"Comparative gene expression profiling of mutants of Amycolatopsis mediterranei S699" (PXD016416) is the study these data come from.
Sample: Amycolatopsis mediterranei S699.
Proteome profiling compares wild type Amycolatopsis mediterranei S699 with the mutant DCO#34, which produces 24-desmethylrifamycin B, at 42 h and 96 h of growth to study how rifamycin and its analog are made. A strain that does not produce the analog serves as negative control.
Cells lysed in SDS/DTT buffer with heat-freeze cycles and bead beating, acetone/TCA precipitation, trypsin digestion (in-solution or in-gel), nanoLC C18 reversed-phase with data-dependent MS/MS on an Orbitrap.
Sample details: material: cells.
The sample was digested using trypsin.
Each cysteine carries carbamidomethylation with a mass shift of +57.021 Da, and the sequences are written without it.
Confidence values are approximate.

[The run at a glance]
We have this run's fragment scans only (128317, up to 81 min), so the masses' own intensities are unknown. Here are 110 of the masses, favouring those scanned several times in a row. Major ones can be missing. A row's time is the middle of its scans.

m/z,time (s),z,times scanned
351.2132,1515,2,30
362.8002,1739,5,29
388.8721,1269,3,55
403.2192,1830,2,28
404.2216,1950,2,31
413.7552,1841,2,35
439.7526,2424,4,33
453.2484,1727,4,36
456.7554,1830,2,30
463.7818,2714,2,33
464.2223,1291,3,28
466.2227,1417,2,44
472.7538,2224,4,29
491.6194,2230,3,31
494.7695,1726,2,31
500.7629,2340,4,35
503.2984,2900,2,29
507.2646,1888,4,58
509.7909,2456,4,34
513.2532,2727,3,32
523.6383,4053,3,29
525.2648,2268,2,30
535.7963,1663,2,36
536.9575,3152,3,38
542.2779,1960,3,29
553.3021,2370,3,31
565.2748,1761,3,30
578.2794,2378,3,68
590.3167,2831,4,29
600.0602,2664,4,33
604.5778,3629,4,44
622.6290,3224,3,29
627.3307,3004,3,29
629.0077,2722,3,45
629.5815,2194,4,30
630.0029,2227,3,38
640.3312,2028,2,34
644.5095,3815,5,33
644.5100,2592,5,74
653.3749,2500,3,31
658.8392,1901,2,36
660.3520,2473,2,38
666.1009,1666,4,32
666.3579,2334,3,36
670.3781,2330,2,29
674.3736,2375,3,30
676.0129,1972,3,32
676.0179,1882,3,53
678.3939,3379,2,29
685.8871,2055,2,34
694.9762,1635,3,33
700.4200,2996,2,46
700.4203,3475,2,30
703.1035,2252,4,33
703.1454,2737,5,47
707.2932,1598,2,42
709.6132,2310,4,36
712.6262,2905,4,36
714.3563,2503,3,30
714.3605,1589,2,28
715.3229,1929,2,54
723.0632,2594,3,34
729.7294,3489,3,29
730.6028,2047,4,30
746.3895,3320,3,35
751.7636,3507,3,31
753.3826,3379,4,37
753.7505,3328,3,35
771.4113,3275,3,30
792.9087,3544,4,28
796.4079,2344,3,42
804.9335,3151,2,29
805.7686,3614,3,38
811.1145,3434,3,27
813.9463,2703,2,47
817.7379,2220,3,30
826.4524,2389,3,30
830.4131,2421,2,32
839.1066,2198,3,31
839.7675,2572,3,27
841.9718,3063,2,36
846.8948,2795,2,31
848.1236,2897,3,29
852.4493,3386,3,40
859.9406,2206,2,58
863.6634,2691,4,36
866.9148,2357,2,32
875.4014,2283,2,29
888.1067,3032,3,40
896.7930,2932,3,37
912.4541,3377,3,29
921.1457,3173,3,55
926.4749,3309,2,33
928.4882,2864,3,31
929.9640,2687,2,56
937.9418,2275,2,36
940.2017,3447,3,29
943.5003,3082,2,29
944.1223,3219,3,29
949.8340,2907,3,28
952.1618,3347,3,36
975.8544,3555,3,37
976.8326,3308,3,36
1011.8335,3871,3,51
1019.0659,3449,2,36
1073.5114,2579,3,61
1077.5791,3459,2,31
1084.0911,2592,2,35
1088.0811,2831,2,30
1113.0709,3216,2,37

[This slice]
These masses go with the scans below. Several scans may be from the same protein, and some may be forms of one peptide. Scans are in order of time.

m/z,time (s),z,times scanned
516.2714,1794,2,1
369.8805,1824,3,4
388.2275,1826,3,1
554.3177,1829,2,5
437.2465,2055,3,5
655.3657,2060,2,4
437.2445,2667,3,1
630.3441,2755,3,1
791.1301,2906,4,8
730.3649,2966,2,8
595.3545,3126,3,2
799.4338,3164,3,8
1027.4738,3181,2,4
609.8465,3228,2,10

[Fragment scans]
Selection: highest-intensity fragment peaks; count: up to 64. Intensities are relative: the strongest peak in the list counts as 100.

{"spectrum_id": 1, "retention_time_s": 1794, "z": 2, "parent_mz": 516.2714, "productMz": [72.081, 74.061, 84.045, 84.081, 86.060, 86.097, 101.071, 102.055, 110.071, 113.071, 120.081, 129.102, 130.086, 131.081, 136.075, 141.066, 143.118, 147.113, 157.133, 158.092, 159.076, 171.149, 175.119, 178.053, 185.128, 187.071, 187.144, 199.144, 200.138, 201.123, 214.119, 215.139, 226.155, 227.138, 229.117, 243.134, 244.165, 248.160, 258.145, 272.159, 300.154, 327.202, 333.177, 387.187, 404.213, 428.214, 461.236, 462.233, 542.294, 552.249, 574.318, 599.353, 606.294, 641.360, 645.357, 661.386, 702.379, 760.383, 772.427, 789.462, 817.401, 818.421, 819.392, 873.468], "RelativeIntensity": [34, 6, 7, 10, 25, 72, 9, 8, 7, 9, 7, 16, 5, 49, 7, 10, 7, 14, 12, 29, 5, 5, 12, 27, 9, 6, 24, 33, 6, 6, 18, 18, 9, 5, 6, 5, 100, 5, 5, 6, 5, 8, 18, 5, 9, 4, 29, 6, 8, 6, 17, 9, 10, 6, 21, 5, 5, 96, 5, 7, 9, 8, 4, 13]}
Ion assignments: 175.119 is y1 +R; 702.379 is y6; 817.401 is y7 +D; 215.139 is b2 +IT; 158.092 is y1-NH3; 187.144 is a2; 300.154 is int DAL; 72.081 is immonium V; 74.061 is immonium T; 84.045 is immonium E-H2O; 86.097 is immonium L/I; 102.055 is immonium E
Candidate: ITDALVDER, 60%

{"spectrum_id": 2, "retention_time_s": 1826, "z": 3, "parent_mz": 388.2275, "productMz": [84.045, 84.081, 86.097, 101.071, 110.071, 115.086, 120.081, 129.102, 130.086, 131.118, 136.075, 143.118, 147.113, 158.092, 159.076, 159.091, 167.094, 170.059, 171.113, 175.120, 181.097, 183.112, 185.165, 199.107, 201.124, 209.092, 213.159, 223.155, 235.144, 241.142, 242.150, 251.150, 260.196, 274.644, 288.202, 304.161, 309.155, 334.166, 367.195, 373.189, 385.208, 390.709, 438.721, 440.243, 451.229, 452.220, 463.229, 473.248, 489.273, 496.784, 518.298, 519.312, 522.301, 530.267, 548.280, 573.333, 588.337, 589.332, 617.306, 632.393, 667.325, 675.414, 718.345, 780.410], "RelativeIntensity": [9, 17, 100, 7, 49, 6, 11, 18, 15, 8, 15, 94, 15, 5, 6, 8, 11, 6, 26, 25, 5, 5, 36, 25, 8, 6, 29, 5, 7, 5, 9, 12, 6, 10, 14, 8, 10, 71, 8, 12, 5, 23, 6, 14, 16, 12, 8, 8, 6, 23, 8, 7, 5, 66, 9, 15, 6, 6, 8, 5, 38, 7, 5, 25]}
Ion assignments: 175.120 is y1 +R; 473.248 is y5; 530.267 is y6 +G; 667.325 is y7 +H; 334.166 is y7^2; 780.410 is y8 +L; 390.709 is y8^2; 440.243 is y9^2 +V; 496.784 is y10^2 +L; 171.113 is b2 +AV; 158.092 is y1-NH3; 143.118 is a2; 185.165 is int VL-CO; 213.159 is int VL; 223.155 is int LH-CO; 251.150 is int LH; 86.097 is immonium L/I; 110.071 is immonium H
Candidate: AVLVLHGGSGPR, 99%

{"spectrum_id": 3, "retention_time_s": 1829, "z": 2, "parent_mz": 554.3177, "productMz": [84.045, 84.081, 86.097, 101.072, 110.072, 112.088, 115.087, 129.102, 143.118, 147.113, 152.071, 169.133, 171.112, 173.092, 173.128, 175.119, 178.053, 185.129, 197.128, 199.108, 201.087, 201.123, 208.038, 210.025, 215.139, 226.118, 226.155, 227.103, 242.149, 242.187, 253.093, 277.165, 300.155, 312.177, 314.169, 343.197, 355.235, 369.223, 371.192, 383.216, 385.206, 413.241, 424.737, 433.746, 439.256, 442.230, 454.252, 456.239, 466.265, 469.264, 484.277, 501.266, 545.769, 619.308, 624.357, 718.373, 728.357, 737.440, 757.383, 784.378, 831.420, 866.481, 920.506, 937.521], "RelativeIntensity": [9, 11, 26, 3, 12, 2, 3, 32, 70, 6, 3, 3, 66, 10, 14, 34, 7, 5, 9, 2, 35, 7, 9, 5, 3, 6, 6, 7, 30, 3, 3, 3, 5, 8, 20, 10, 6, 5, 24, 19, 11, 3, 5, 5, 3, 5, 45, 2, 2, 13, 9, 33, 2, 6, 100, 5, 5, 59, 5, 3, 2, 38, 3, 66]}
Ion assignments: 175.119 is y1 +R; 312.177 is y2 +H; 383.216 is y3 +A; 454.252 is y4 +A; 277.165 is y5^2 +V; 624.357 is y6 +A; 737.440 is y7 +L; 369.223 is y7^2; 866.481 is y8 +E; 433.746 is y8^2; 937.521 is y9 +A; 469.264 is y9^2; 171.112 is b2 +AV; 242.149 is b3 +A; 371.192 is b4 +E; 484.277 is b5 +L; 424.737 is y8-H2O^2; 466.265 is b5-H2O; 143.118 is a2; 343.197 is a4; 173.092 is int AE-CO; 185.129 is int LA; 201.087 is int AE; 300.155 is int VAE; 314.169 is int AEL; 355.235 is int LAVA; 385.206 is int AELA; 413.241 is int VAEL; 84.045 is immonium E-H2O; 86.097 is immonium L/I; 110.072 is immonium H; 112.088 is immonium R-NH3
Candidate: AVAELAVAAHR, 99%

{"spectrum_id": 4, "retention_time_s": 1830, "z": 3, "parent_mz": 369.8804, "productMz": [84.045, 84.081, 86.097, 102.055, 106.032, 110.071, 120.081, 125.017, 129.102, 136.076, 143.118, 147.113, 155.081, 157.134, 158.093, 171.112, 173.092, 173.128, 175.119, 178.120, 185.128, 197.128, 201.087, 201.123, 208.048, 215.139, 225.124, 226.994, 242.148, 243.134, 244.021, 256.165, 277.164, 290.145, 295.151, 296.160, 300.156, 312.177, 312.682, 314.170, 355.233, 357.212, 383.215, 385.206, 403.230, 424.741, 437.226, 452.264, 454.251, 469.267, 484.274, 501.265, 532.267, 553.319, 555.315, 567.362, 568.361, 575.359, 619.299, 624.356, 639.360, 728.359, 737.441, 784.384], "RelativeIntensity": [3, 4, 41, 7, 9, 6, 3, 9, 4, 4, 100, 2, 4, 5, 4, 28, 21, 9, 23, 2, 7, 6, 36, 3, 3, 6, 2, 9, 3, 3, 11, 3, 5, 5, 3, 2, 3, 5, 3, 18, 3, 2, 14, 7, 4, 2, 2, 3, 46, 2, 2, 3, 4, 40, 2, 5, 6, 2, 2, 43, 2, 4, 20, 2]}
Same neutral mass as scan 3, at another charge and at about the same time. Recurring here: scan 3's y1, y2, y3, y4, y5^2, y6, y7 and y9^2.
Ion assignments: 175.119 is y1 +R; 312.177 is y2 +H; 383.215 is y3 +A; 454.251 is y4 +A; 553.319 is y5 +V; 277.164 is y5^2; 624.356 is y6 +A; 312.682 is y6^2; 737.441 is y7 +L; 469.267 is y9^2 +AE; 171.112 is b2 +AV; 242.148 is b3 +A; 484.274 is b5 +EL; 555.315 is b6 +A; 158.093 is y1-NH3; 295.151 is y2-NH3; 437.226 is y4-NH3; 424.741 is y8-H2O^2; 143.118 is a2; 157.134 is int LA-CO; 173.092 is int AE-CO; 185.128 is int LA; 201.087 is int AE; 215.139 is int EL-CO; 225.124 is int EL-H2O; 243.134 is int EL; 296.160 is int AEL-H2O; 300.156 is int VAE; 314.170 is int AEL; 355.233 is int LAVA; 385.206 is int AELA; 84.045 is immonium E-H2O; 86.097 is immonium L/I; 102.055 is immonium E; 110.071 is immonium H
Candidate: AVAELAVAAHR, 99%

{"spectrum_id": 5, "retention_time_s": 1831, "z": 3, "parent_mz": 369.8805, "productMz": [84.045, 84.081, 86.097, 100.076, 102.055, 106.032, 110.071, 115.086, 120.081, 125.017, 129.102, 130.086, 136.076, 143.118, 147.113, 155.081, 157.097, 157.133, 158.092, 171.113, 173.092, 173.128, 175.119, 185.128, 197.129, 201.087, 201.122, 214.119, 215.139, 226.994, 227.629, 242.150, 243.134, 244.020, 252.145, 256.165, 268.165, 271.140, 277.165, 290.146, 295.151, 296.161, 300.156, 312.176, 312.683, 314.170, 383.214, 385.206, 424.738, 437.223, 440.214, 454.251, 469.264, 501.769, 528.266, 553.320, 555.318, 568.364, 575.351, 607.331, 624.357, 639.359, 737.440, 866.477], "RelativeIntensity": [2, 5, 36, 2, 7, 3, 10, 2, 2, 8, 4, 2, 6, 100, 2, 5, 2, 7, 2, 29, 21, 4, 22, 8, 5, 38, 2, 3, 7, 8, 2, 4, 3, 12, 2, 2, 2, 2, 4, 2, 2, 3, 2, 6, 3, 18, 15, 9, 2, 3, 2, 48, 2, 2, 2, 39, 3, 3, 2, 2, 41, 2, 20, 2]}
The same precursor as scan 4 and at about the same time. Recurring here: scan 4's y3, y4, y5, y5^2, y6, y6^2, y7 and y9^2.
Ion assignments: 175.119 is y1 +R; 312.176 is y2 +H; 383.214 is y3 +A; 454.251 is y4 +A; 227.629 is y4^2; 553.320 is y5 +V; 277.165 is y5^2; 624.357 is y6 +A; 312.683 is y6^2; 737.440 is y7 +L; 866.477 is y8 +E; 469.264 is y9^2 +A; 171.113 is b2 +AV; 242.150 is b3 +A; 555.318 is b6 +ELA; 158.092 is y1-NH3; 295.151 is y2-NH3; 437.223 is y4-NH3; 607.331 is y6-NH3; 424.738 is y8-H2O^2; 143.118 is a2; 157.133 is int LA-CO; 173.092 is int AE-CO; 185.128 is int LA; 201.087 is int AE; 215.139 is int EL-CO; 243.134 is int EL; 296.161 is int AEL-H2O; 300.156 is int VAE; 314.170 is int AEL; 385.206 is int AELA; 84.045 is immonium E-H2O; 86.097 is immonium L/I; 102.055 is immonium E; 110.071 is immonium H
Candidate: AVAELAVAAHR, 99%

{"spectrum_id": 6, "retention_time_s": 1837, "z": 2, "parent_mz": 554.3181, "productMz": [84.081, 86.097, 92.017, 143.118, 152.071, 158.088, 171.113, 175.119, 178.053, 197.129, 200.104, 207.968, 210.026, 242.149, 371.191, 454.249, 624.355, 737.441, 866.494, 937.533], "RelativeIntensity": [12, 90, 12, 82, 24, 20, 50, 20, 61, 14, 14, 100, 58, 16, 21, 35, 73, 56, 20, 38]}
Same precursor as scan 3 and at about the same time. Recurring here: that scan's b3, b4, y1, y4, y6, y7, y8 and y9.
Ion assignments: 175.119 is y1 +R; 454.249 is y4 +AAH; 624.355 is y6 +AV; 737.441 is y7 +L; 866.494 is y8 +E; 937.533 is y9 +A; 171.113 is b2 +AV; 242.149 is b3 +A; 371.191 is b4 +E; 143.118 is a2; 86.097 is immonium L/I
Candidate: AVAELAVAAHR, 99%

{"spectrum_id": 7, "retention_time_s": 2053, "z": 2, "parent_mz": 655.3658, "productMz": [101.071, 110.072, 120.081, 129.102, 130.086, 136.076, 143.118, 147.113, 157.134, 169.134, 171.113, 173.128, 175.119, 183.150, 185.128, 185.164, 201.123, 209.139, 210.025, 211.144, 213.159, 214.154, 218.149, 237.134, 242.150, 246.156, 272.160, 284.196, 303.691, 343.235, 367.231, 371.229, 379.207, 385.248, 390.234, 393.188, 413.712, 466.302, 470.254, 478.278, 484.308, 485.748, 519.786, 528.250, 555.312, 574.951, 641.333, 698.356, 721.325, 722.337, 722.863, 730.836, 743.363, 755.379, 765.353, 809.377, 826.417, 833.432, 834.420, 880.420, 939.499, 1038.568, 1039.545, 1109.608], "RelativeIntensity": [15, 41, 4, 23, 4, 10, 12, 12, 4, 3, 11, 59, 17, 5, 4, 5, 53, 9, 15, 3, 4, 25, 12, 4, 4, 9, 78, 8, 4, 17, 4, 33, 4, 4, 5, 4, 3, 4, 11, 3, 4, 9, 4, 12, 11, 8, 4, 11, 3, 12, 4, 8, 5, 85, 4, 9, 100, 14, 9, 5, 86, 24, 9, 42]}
Ion assignments: 175.119 is y1 +R; 528.250 is y4 +SHE; 641.333 is y5 +L; 698.356 is y6 +G; 755.379 is y7 +G; 826.417 is y8 +A; 413.712 is y8^2; 939.499 is y9 +L; 470.254 is y9^2; 1038.568 is y10 +V; 519.786 is y10^2; 1109.608 is y11 +A; 555.312 is y11^2; 201.123 is b2 +TV; 272.160 is b3 +A; 371.229 is b4 +V; 484.308 is b5 +L; 466.302 is b5-H2O; 173.128 is a2; 343.235 is a4; 143.118 is int VA-CO; 157.134 is int LA-CO; 171.113 is int VA; 185.128 is int LA; 185.164 is int VL-CO; 213.159 is int VL; 242.150 is int LAG; 284.196 is int AVL; 110.072 is immonium H
Candidate: TVAVLAGGLSHER, 99%

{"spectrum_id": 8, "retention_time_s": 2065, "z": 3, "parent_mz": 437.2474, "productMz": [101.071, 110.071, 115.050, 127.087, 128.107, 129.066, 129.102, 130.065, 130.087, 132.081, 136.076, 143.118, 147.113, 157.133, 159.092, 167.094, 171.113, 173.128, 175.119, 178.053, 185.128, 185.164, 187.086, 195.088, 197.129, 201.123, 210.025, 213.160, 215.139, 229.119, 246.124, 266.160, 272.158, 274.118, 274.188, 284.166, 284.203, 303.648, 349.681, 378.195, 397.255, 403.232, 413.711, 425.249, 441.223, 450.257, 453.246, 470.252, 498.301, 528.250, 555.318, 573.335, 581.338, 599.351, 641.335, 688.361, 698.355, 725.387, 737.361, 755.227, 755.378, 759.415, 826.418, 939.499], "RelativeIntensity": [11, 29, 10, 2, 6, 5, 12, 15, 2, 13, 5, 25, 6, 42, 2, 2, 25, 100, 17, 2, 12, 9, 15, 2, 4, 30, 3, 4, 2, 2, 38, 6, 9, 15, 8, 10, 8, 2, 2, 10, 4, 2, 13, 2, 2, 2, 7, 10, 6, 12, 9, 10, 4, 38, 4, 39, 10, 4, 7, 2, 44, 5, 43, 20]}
Same neutral mass as scan 7, in a different charge state and at about the same time. The peaks in common include that scan's y4, y5, y6, y7, y8, y8^2, y9 and y9^2.
Ion assignments: 175.119 is y1 +R; 441.223 is y3 +HE; 528.250 is y4 +S; 641.335 is y5 +L; 698.355 is y6 +G; 349.681 is y6^2; 755.378 is y7 +G; 378.195 is y7^2; 826.418 is y8 +A; 413.711 is y8^2; 939.499 is y9 +L; 470.252 is y9^2; 201.123 is b2 +TV; 272.158 is b3 +A; 737.361 is y7-H2O; 173.128 is a2; 101.071 is int AG-CO; 115.050 is int GG; 129.066 is int AG; 143.118 is int VA-CO; 157.133 is int LA-CO; 171.113 is int VA; 185.128 is int LA; 185.164 is int VL-CO; 213.160 is int VL; 110.071 is immonium H
Candidate: TVAVLAGGLSHER, 99%

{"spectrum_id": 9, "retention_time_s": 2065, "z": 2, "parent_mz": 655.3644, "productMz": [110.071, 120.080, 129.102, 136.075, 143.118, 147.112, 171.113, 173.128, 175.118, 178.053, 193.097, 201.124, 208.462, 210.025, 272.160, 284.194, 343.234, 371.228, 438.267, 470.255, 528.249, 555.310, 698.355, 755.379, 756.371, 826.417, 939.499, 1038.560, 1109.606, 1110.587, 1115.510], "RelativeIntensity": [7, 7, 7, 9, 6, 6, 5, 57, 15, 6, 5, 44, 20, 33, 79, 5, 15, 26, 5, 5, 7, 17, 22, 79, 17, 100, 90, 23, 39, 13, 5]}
The same precursor as scan 7 and at about the same time. Shared peaks include scan 7's y6, y7, y8, y9, y9^2, y10, y11 and y11^2.
Ion assignments: 175.118 is y1 +R; 528.249 is y4 +SHE; 698.355 is y6 +GL; 755.379 is y7 +G; 826.417 is y8 +A; 939.499 is y9 +L; 470.255 is y9^2; 1038.560 is y10 +V; 1109.606 is y11 +A; 555.310 is y11^2; 201.124 is b2 +TV; 272.160 is b3 +A; 371.228 is b4 +V; 173.128 is a2; 343.234 is a4; 143.118 is int VA-CO; 171.113 is int VA; 284.194 is int AVL; 110.071 is immonium H
Candidate: TVAVLAGGLSHER, 99%

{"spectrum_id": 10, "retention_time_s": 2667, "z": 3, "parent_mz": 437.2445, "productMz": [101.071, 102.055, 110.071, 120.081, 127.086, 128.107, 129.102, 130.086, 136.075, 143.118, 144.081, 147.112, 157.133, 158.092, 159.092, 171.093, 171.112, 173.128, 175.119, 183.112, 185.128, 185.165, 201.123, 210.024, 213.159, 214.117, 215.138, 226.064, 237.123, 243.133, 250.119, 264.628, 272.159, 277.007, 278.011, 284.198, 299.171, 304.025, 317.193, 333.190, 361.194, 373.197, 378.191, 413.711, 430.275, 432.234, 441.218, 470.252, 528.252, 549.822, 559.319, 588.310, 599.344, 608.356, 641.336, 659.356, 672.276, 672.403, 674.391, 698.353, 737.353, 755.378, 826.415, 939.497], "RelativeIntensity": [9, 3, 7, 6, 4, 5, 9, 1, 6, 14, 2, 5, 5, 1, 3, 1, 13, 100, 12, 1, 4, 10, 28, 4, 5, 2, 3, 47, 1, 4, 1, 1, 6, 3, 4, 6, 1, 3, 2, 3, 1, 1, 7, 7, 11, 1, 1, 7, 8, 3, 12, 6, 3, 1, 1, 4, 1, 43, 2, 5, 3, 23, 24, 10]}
The same neutral mass as scan 9, in a different charge state, but 10 min later. Shared peaks include that scan's b3, y1, y4, y6, y7, y8, y9 and y9^2.
Ion assignments: 175.119 is y1 +R; 441.218 is y3 +HE; 528.252 is y4 +S; 264.628 is y4^2; 641.336 is y5 +L; 698.353 is y6 +G; 755.378 is y7 +G; 378.191 is y7^2; 826.415 is y8 +A; 413.711 is y8^2; 939.497 is y9 +L; 470.252 is y9^2; 201.123 is b2 +TV; 272.159 is b3 +A; 158.092 is y1-NH3; 183.112 is b2-H2O; 173.128 is a2; 143.118 is int VA-CO; 157.133 is int LA-CO; 171.112 is int VA; 185.128 is int LA; 185.165 is int VL-CO; 213.159 is int VL; 284.198 is int AVL; 299.171 is int LAGG; 102.055 is immonium E; 110.071 is immonium H
Candidate: TVAVLAGGLSHER, 99%
Probable second peptide in the scan: TVLELAAR/2 at m/z 436.76, with 317.193 is y3; 430.275 is y4; 559.319 is y5; 672.403 is y6

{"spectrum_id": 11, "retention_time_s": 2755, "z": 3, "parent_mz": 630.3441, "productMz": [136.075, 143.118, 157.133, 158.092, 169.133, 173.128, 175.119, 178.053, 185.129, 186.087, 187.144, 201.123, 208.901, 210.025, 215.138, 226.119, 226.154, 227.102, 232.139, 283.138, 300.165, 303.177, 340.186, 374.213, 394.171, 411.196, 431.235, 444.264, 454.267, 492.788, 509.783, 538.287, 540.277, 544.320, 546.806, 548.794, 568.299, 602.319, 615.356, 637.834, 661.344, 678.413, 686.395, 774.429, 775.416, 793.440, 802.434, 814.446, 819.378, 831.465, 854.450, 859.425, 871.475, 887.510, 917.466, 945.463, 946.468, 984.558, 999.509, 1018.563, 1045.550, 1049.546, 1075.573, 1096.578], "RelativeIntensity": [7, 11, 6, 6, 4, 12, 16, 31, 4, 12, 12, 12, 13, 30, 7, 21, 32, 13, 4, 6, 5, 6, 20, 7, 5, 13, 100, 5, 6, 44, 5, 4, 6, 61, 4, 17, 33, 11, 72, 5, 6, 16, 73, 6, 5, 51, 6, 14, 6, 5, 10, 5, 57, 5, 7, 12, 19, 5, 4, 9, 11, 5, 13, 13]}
Ion assignments: no ion series assigned
Candidate: unassigned

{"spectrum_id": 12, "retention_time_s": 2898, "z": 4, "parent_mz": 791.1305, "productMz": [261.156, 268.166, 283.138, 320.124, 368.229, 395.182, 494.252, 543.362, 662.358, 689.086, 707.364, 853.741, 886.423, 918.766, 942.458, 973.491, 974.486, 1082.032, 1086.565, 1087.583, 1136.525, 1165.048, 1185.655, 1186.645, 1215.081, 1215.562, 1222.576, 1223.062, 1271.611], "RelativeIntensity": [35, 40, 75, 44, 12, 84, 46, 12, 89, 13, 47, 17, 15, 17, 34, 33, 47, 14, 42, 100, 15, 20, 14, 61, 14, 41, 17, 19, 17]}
Ion assignments: no ion series assigned
Candidate: not identified
Several fragments fit a peptide of similar m/z: AWHVIDAEDVVLGR/2 at m/z 790.42, with 395.182 is b3; 494.252 is b4; 543.362 is y5; 973.491 is y9; 1185.655 is y11

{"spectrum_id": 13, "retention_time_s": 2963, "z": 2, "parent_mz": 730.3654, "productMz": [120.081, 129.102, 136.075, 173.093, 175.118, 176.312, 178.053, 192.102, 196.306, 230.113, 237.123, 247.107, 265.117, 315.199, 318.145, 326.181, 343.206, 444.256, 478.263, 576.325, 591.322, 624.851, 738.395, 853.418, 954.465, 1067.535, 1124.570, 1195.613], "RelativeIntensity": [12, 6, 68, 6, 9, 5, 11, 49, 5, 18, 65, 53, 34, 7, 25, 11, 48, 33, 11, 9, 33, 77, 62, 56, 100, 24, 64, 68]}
Ion assignments: 175.118 is y1 +R; 343.206 is y3 +PA; 444.256 is y4 +T; 591.322 is y5 +F; 738.395 is y6 +F; 853.418 is y7 +D; 954.465 is y8 +T; 1067.535 is y9 +L; 1124.570 is y10 +G; 1195.613 is y11 +A; 265.117 is b2 +YT; 326.181 is y3-NH3; 247.107 is b2-H2O; 318.145 is b3-H2O; 237.123 is a2; 173.093 is int TA; 230.113 is int TAG; 120.081 is immonium F; 136.075 is immonium Y
Candidate: YTAGLTDFFTPAR, 99%

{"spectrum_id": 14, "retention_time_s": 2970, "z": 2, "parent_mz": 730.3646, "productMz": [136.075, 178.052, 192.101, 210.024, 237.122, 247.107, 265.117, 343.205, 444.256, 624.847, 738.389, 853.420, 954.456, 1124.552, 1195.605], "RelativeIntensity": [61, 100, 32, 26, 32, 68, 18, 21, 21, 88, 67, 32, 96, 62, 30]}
The same precursor as scan 13 and at about the same time. Shared peaks include that scan's b2, y3, y4, y6, y7, y8, y10 and y11.
Ion assignments: 343.205 is y3 +PAR; 444.256 is y4 +T; 738.389 is y6 +FF; 853.420 is y7 +D; 954.456 is y8 +T; 1124.552 is y10 +GL; 1195.605 is y11 +A; 265.117 is b2 +YT; 247.107 is b2-H2O; 237.122 is a2; 136.075 is immonium Y
Candidate: YTAGLTDFFTPAR, 99%

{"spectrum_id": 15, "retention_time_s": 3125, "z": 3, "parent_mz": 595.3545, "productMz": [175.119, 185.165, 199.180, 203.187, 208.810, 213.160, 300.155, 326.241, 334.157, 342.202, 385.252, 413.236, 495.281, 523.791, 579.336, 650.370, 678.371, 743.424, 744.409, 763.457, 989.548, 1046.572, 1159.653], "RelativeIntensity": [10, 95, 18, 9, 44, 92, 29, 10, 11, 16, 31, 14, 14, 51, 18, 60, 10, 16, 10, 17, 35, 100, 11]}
Ion assignments: 175.119 is y1 +R; 385.252 is y3 +PL; 579.336 is y5 +GH; 650.370 is y6 +A; 763.457 is y7 +I; 989.548 is y9 +PE; 495.281 is y9^2; 1046.572 is y10 +G; 523.791 is y10^2; 1159.653 is y11 +I; 213.160 is b2 +LV; 326.241 is b3 +L; 185.165 is a2; 300.155 is int LDA; 342.202 is int LLD; 413.236 is int LLDA
Candidate: LVLLDAIGPEIAGHPLR, 99%

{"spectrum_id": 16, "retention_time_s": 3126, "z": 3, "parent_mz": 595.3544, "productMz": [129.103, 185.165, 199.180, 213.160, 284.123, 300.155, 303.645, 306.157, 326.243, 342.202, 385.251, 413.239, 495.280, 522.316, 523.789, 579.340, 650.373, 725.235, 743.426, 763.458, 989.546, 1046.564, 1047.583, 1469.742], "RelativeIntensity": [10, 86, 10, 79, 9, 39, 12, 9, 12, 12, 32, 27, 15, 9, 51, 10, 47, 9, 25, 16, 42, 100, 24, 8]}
The same precursor as scan 15 and at about the same time. Shared peaks include scan 15's y3, y5, y6, y7, y9, y9^2, y10 and y10^2.
Ion assignments: 385.251 is y3 +PLR; 522.316 is y4 +H; 579.340 is y5 +G; 650.373 is y6 +A; 763.458 is y7 +I; 989.546 is y9 +PE; 495.280 is y9^2; 1046.564 is y10 +G; 523.789 is y10^2; 213.160 is b2 +LV; 326.243 is b3 +L; 185.165 is a2; 284.123 is int GPE; 300.155 is int LDA; 342.202 is int LLD; 413.239 is int LLDA
Candidate: LVLLDAIGPEIAGHPLR, 99%

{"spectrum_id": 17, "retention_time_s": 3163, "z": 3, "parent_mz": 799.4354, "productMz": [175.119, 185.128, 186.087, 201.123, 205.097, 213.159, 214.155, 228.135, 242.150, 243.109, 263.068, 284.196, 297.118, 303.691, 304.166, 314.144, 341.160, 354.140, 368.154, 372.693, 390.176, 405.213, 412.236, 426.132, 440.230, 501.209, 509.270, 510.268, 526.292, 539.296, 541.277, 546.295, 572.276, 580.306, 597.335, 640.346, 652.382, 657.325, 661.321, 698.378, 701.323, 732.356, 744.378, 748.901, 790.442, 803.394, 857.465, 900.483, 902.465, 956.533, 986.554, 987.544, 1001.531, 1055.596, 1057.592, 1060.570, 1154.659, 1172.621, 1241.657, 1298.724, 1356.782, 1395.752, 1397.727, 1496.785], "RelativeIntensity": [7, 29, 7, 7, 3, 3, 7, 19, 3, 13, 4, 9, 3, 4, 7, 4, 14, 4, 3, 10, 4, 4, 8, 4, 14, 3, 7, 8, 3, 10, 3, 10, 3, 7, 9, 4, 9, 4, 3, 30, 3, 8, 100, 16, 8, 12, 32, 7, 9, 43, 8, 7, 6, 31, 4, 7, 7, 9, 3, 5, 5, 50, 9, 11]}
Ion assignments: 175.119 is y1 +R; 510.268 is y4 +STF; 744.378 is y6 +PH; 372.693 is y6^2; 857.465 is y7 +L; 956.533 is y8 +V; 1055.596 is y9 +V; 1241.657 is y10 +W; 1395.752 is y12 +PG; 698.378 is y12^2; 1496.785 is y13 +T; 748.901 is y13^2; 185.128 is b2 +AL; 284.196 is b3 +V; 526.292 is b5 +QN; 597.335 is b6 +A; 900.483 is b9 +GFV; 1001.531 is b10 +T; 987.544 is b19^2; 509.270 is b5-NH3; 580.306 is b6-NH3; 186.087 is int NA; 201.123 is int VT; 205.097 is int GF; 213.159 is int LV; 228.135 is int VQ; 243.109 is int QN; 304.166 is int GFV; 314.144 is int QNA; 341.160 is int PGW; 390.176 is int NAGF; 405.213 is int GFVT; 440.230 is int PGWV; 539.296 is int PGWVV; 652.382 is int PGWVVL
Candidate: ALVQNAGFVTPGWVVLPHSTFR, 99%

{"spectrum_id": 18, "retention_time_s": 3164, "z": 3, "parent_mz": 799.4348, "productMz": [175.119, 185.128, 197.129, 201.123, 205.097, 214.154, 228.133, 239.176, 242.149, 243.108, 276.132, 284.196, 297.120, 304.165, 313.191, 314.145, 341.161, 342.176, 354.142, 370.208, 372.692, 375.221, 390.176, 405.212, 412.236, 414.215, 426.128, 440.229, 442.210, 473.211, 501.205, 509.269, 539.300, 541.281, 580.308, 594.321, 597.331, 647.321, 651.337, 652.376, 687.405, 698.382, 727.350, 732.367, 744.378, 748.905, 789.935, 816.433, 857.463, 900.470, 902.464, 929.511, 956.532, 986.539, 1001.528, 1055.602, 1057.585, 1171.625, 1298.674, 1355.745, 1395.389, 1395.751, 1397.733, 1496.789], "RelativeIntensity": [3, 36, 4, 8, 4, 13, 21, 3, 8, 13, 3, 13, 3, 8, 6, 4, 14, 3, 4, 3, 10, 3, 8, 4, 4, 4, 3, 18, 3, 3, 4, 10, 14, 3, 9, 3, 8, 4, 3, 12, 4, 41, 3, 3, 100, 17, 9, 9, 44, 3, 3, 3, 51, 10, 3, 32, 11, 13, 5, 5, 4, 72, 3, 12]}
Same precursor as scan 17 and at about the same time. Recurring here: that scan's y6^2, y7, y8, y9, y12, y12^2, y13 and y13^2.
Ion assignments: 175.119 is y1 +R; 647.321 is y5; 744.378 is y6 +P; 372.692 is y6^2; 857.463 is y7 +L; 956.532 is y8 +V; 1055.602 is y9 +V; 1395.751 is y12 +PGW; 698.382 is y12^2; 1496.789 is y13 +T; 748.905 is y13^2; 900.470 is y16^2 +GFV; 185.128 is b2 +AL; 284.196 is b3 +V; 597.331 is b6 +QNA; 1001.528 is b10; 727.350 is y6-NH3; 789.935 is y14-NH3^2; 509.269 is b5-NH3; 580.308 is b6-NH3; 201.123 is int VT; 205.097 is int GF; 228.133 is int VQ; 243.108 is int QN; 276.132 is int AGF; 304.165 is int GFV; 314.145 is int QNA; 341.161 is int PGW; 342.176 is int VQN; 390.176 is int NAGF; 405.212 is int GFVT; 440.229 is int PGWV; 442.210 is int TPGW; 473.211 is int HSTF; 539.300 is int PGWVV; 652.376 is int PGWVVL
Candidate: ALVQNAGFVTPGWVVLPHSTFR, 99%
Probable second peptide in the scan: QIAINAGLEGGVVVEK/2 at m/z 798.95, with 242.149 is b2; 375.221 is y3; 687.405 is y7; 1057.585 is y11; 1171.625 is y12; 1355.745 is y14

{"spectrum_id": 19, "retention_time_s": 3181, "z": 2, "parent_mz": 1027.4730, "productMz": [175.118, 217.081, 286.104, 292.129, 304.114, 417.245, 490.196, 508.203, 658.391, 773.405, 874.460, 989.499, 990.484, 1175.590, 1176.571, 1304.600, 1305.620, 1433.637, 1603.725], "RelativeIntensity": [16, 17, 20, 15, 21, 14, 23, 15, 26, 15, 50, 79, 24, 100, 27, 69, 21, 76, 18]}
Ion assignments: 175.118 is y1 +R; 417.245 is y3 +LE; 658.391 is y6 +AGL; 773.405 is y7 +D; 874.460 is y8 +T; 989.499 is y9 +D; 1175.590 is y10 +W; 1304.600 is y11 +E; 1433.637 is y12 +E; 217.081 is b2 +SE; 304.114 is b3 +S; 508.203 is b5 +FG; 286.104 is b3-H2O; 490.196 is b5-H2O; 292.129 is int SFG
Candidate: SESFGIEEWDTDAGLLER, 99%

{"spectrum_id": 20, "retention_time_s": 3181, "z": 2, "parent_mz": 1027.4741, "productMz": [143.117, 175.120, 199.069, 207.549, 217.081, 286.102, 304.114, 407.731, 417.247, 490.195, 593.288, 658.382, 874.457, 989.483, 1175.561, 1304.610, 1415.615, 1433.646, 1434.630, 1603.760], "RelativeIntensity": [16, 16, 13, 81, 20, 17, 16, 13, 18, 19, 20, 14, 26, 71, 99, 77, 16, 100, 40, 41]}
The same precursor as scan 19 and at about the same time. Shared peaks include that scan's b3, y1, y3, y6, y8, y9, y11 and y12.
Ion assignments: 175.120 is y1 +R; 417.247 is y3 +LE; 658.382 is y6 +AGL; 874.457 is y8 +TD; 989.483 is y9 +D; 1175.561 is y10 +W; 1304.610 is y11 +E; 1433.646 is y12 +E; 1603.760 is y14 +GI; 217.081 is b2 +SE; 304.114 is b3 +S; 199.069 is b2-H2O; 286.102 is b3-H2O; 490.195 is b5-H2O
Candidate: SESFGIEEWDTDAGLLER, 99%

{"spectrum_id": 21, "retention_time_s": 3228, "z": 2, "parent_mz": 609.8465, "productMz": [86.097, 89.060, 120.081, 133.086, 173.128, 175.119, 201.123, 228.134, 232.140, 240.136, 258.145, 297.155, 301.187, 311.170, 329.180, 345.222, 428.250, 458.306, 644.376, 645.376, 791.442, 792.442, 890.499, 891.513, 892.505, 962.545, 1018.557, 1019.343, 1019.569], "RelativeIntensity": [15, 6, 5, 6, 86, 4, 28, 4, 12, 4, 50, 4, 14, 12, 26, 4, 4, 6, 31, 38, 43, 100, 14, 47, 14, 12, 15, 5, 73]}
Ion assignments: 175.119 is y1 +R; 232.140 is y2 +G; 345.222 is y3 +I; 458.306 is y4 +L; 644.376 is y6 +GE; 791.442 is y7 +F; 890.499 is y8 +V; 1018.557 is y10 +GA; 201.123 is b2 +SL; 258.145 is b3 +G; 329.180 is b4 +A; 428.250 is b5 +V; 240.136 is b3-H2O; 311.170 is b4-H2O; 173.128 is a2; 301.187 is a4; 228.134 is int GAV; 86.097 is immonium L/I; 120.081 is immonium F
Candidate: SLGAVFGELIGR, 99%

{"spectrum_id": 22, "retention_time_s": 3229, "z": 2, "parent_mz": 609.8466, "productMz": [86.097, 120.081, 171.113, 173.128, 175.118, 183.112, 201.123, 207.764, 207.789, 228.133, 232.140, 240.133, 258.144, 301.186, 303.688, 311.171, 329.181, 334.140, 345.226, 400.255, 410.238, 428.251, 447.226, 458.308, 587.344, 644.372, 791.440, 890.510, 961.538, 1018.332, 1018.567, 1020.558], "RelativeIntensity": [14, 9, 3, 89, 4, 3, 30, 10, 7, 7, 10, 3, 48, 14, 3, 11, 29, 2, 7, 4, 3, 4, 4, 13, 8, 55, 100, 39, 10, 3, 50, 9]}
Same precursor as scan 21 and at about the same time. The peaks in common include scan 21's y1, y2, y3, y4, y6, y7, y8 and y10.
Ion assignments: 175.118 is y1 +R; 232.140 is y2 +G; 345.226 is y3 +I; 458.308 is y4 +L; 644.372 is y6 +GE; 791.440 is y7 +F; 890.510 is y8 +V; 961.538 is y9 +A; 1018.567 is y10 +G; 201.123 is b2 +SL; 258.144 is b3 +G; 329.181 is b4 +A; 428.251 is b5 +V; 183.112 is b2-H2O; 240.133 is b3-H2O; 311.171 is b4-H2O; 410.238 is b5-H2O; 173.128 is a2; 301.186 is a4; 400.255 is a5; 171.113 is int LG; 228.133 is int GAV; 334.140 is int FGE; 447.226 is int FGEL; 86.097 is immonium L/I; 120.081 is immonium F
Candidate: SLGAVFGELIGR, 99%

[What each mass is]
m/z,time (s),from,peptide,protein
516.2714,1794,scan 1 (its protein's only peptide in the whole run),ITDALVDER (uncertain),"Alpha/beta hydrolase (A0A9R0P423), if the peptide is right (rests on one peptide)"
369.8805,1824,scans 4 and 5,AVAELAVAAHR,ddl
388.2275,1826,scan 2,AVLVLHGGSGPR,Hydrolase (A0A9R0NZU9)
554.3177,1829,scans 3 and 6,AVAELAVAAHR,ddl
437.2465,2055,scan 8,TVAVLAGGLSHER,ddl
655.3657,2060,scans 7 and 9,TVAVLAGGLSHER,ddl
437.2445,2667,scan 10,TVAVLAGGLSHER,ddl
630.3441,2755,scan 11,unassigned,-
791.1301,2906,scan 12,unassigned,-
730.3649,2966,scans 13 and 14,YTAGLTDFFTPAR,ddl
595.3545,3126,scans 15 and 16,LVLLDAIGPEIAGHPLR,Hydrolase (A0A9R0NZU9)
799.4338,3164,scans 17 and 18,ALVQNAGFVTPGWVVLPHSTFR,ddl
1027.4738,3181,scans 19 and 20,SESFGIEEWDTDAGLLER,ddl
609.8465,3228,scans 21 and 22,SLGAVFGELIGR,ddl

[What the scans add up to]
- Scans 2, 15 and 16: 2 peptides of Hydrolase (RAM_26120, A0A9R0NZU9). These scans cover residues 14-25 and 106-122 of its 220 residues.
- Scans 3, 4, 5, 6, 7, 8, 9, 10, 13, 14, 17, 18, 19, 20, 21 and 22: 6 peptides of D-alanine--D-alanine ligase (ddl, A0A9R0PF04). These scans cover residues 5-17, 33-50, 103-124, 222-234, 242-252 and 299-310 of its 314 residues.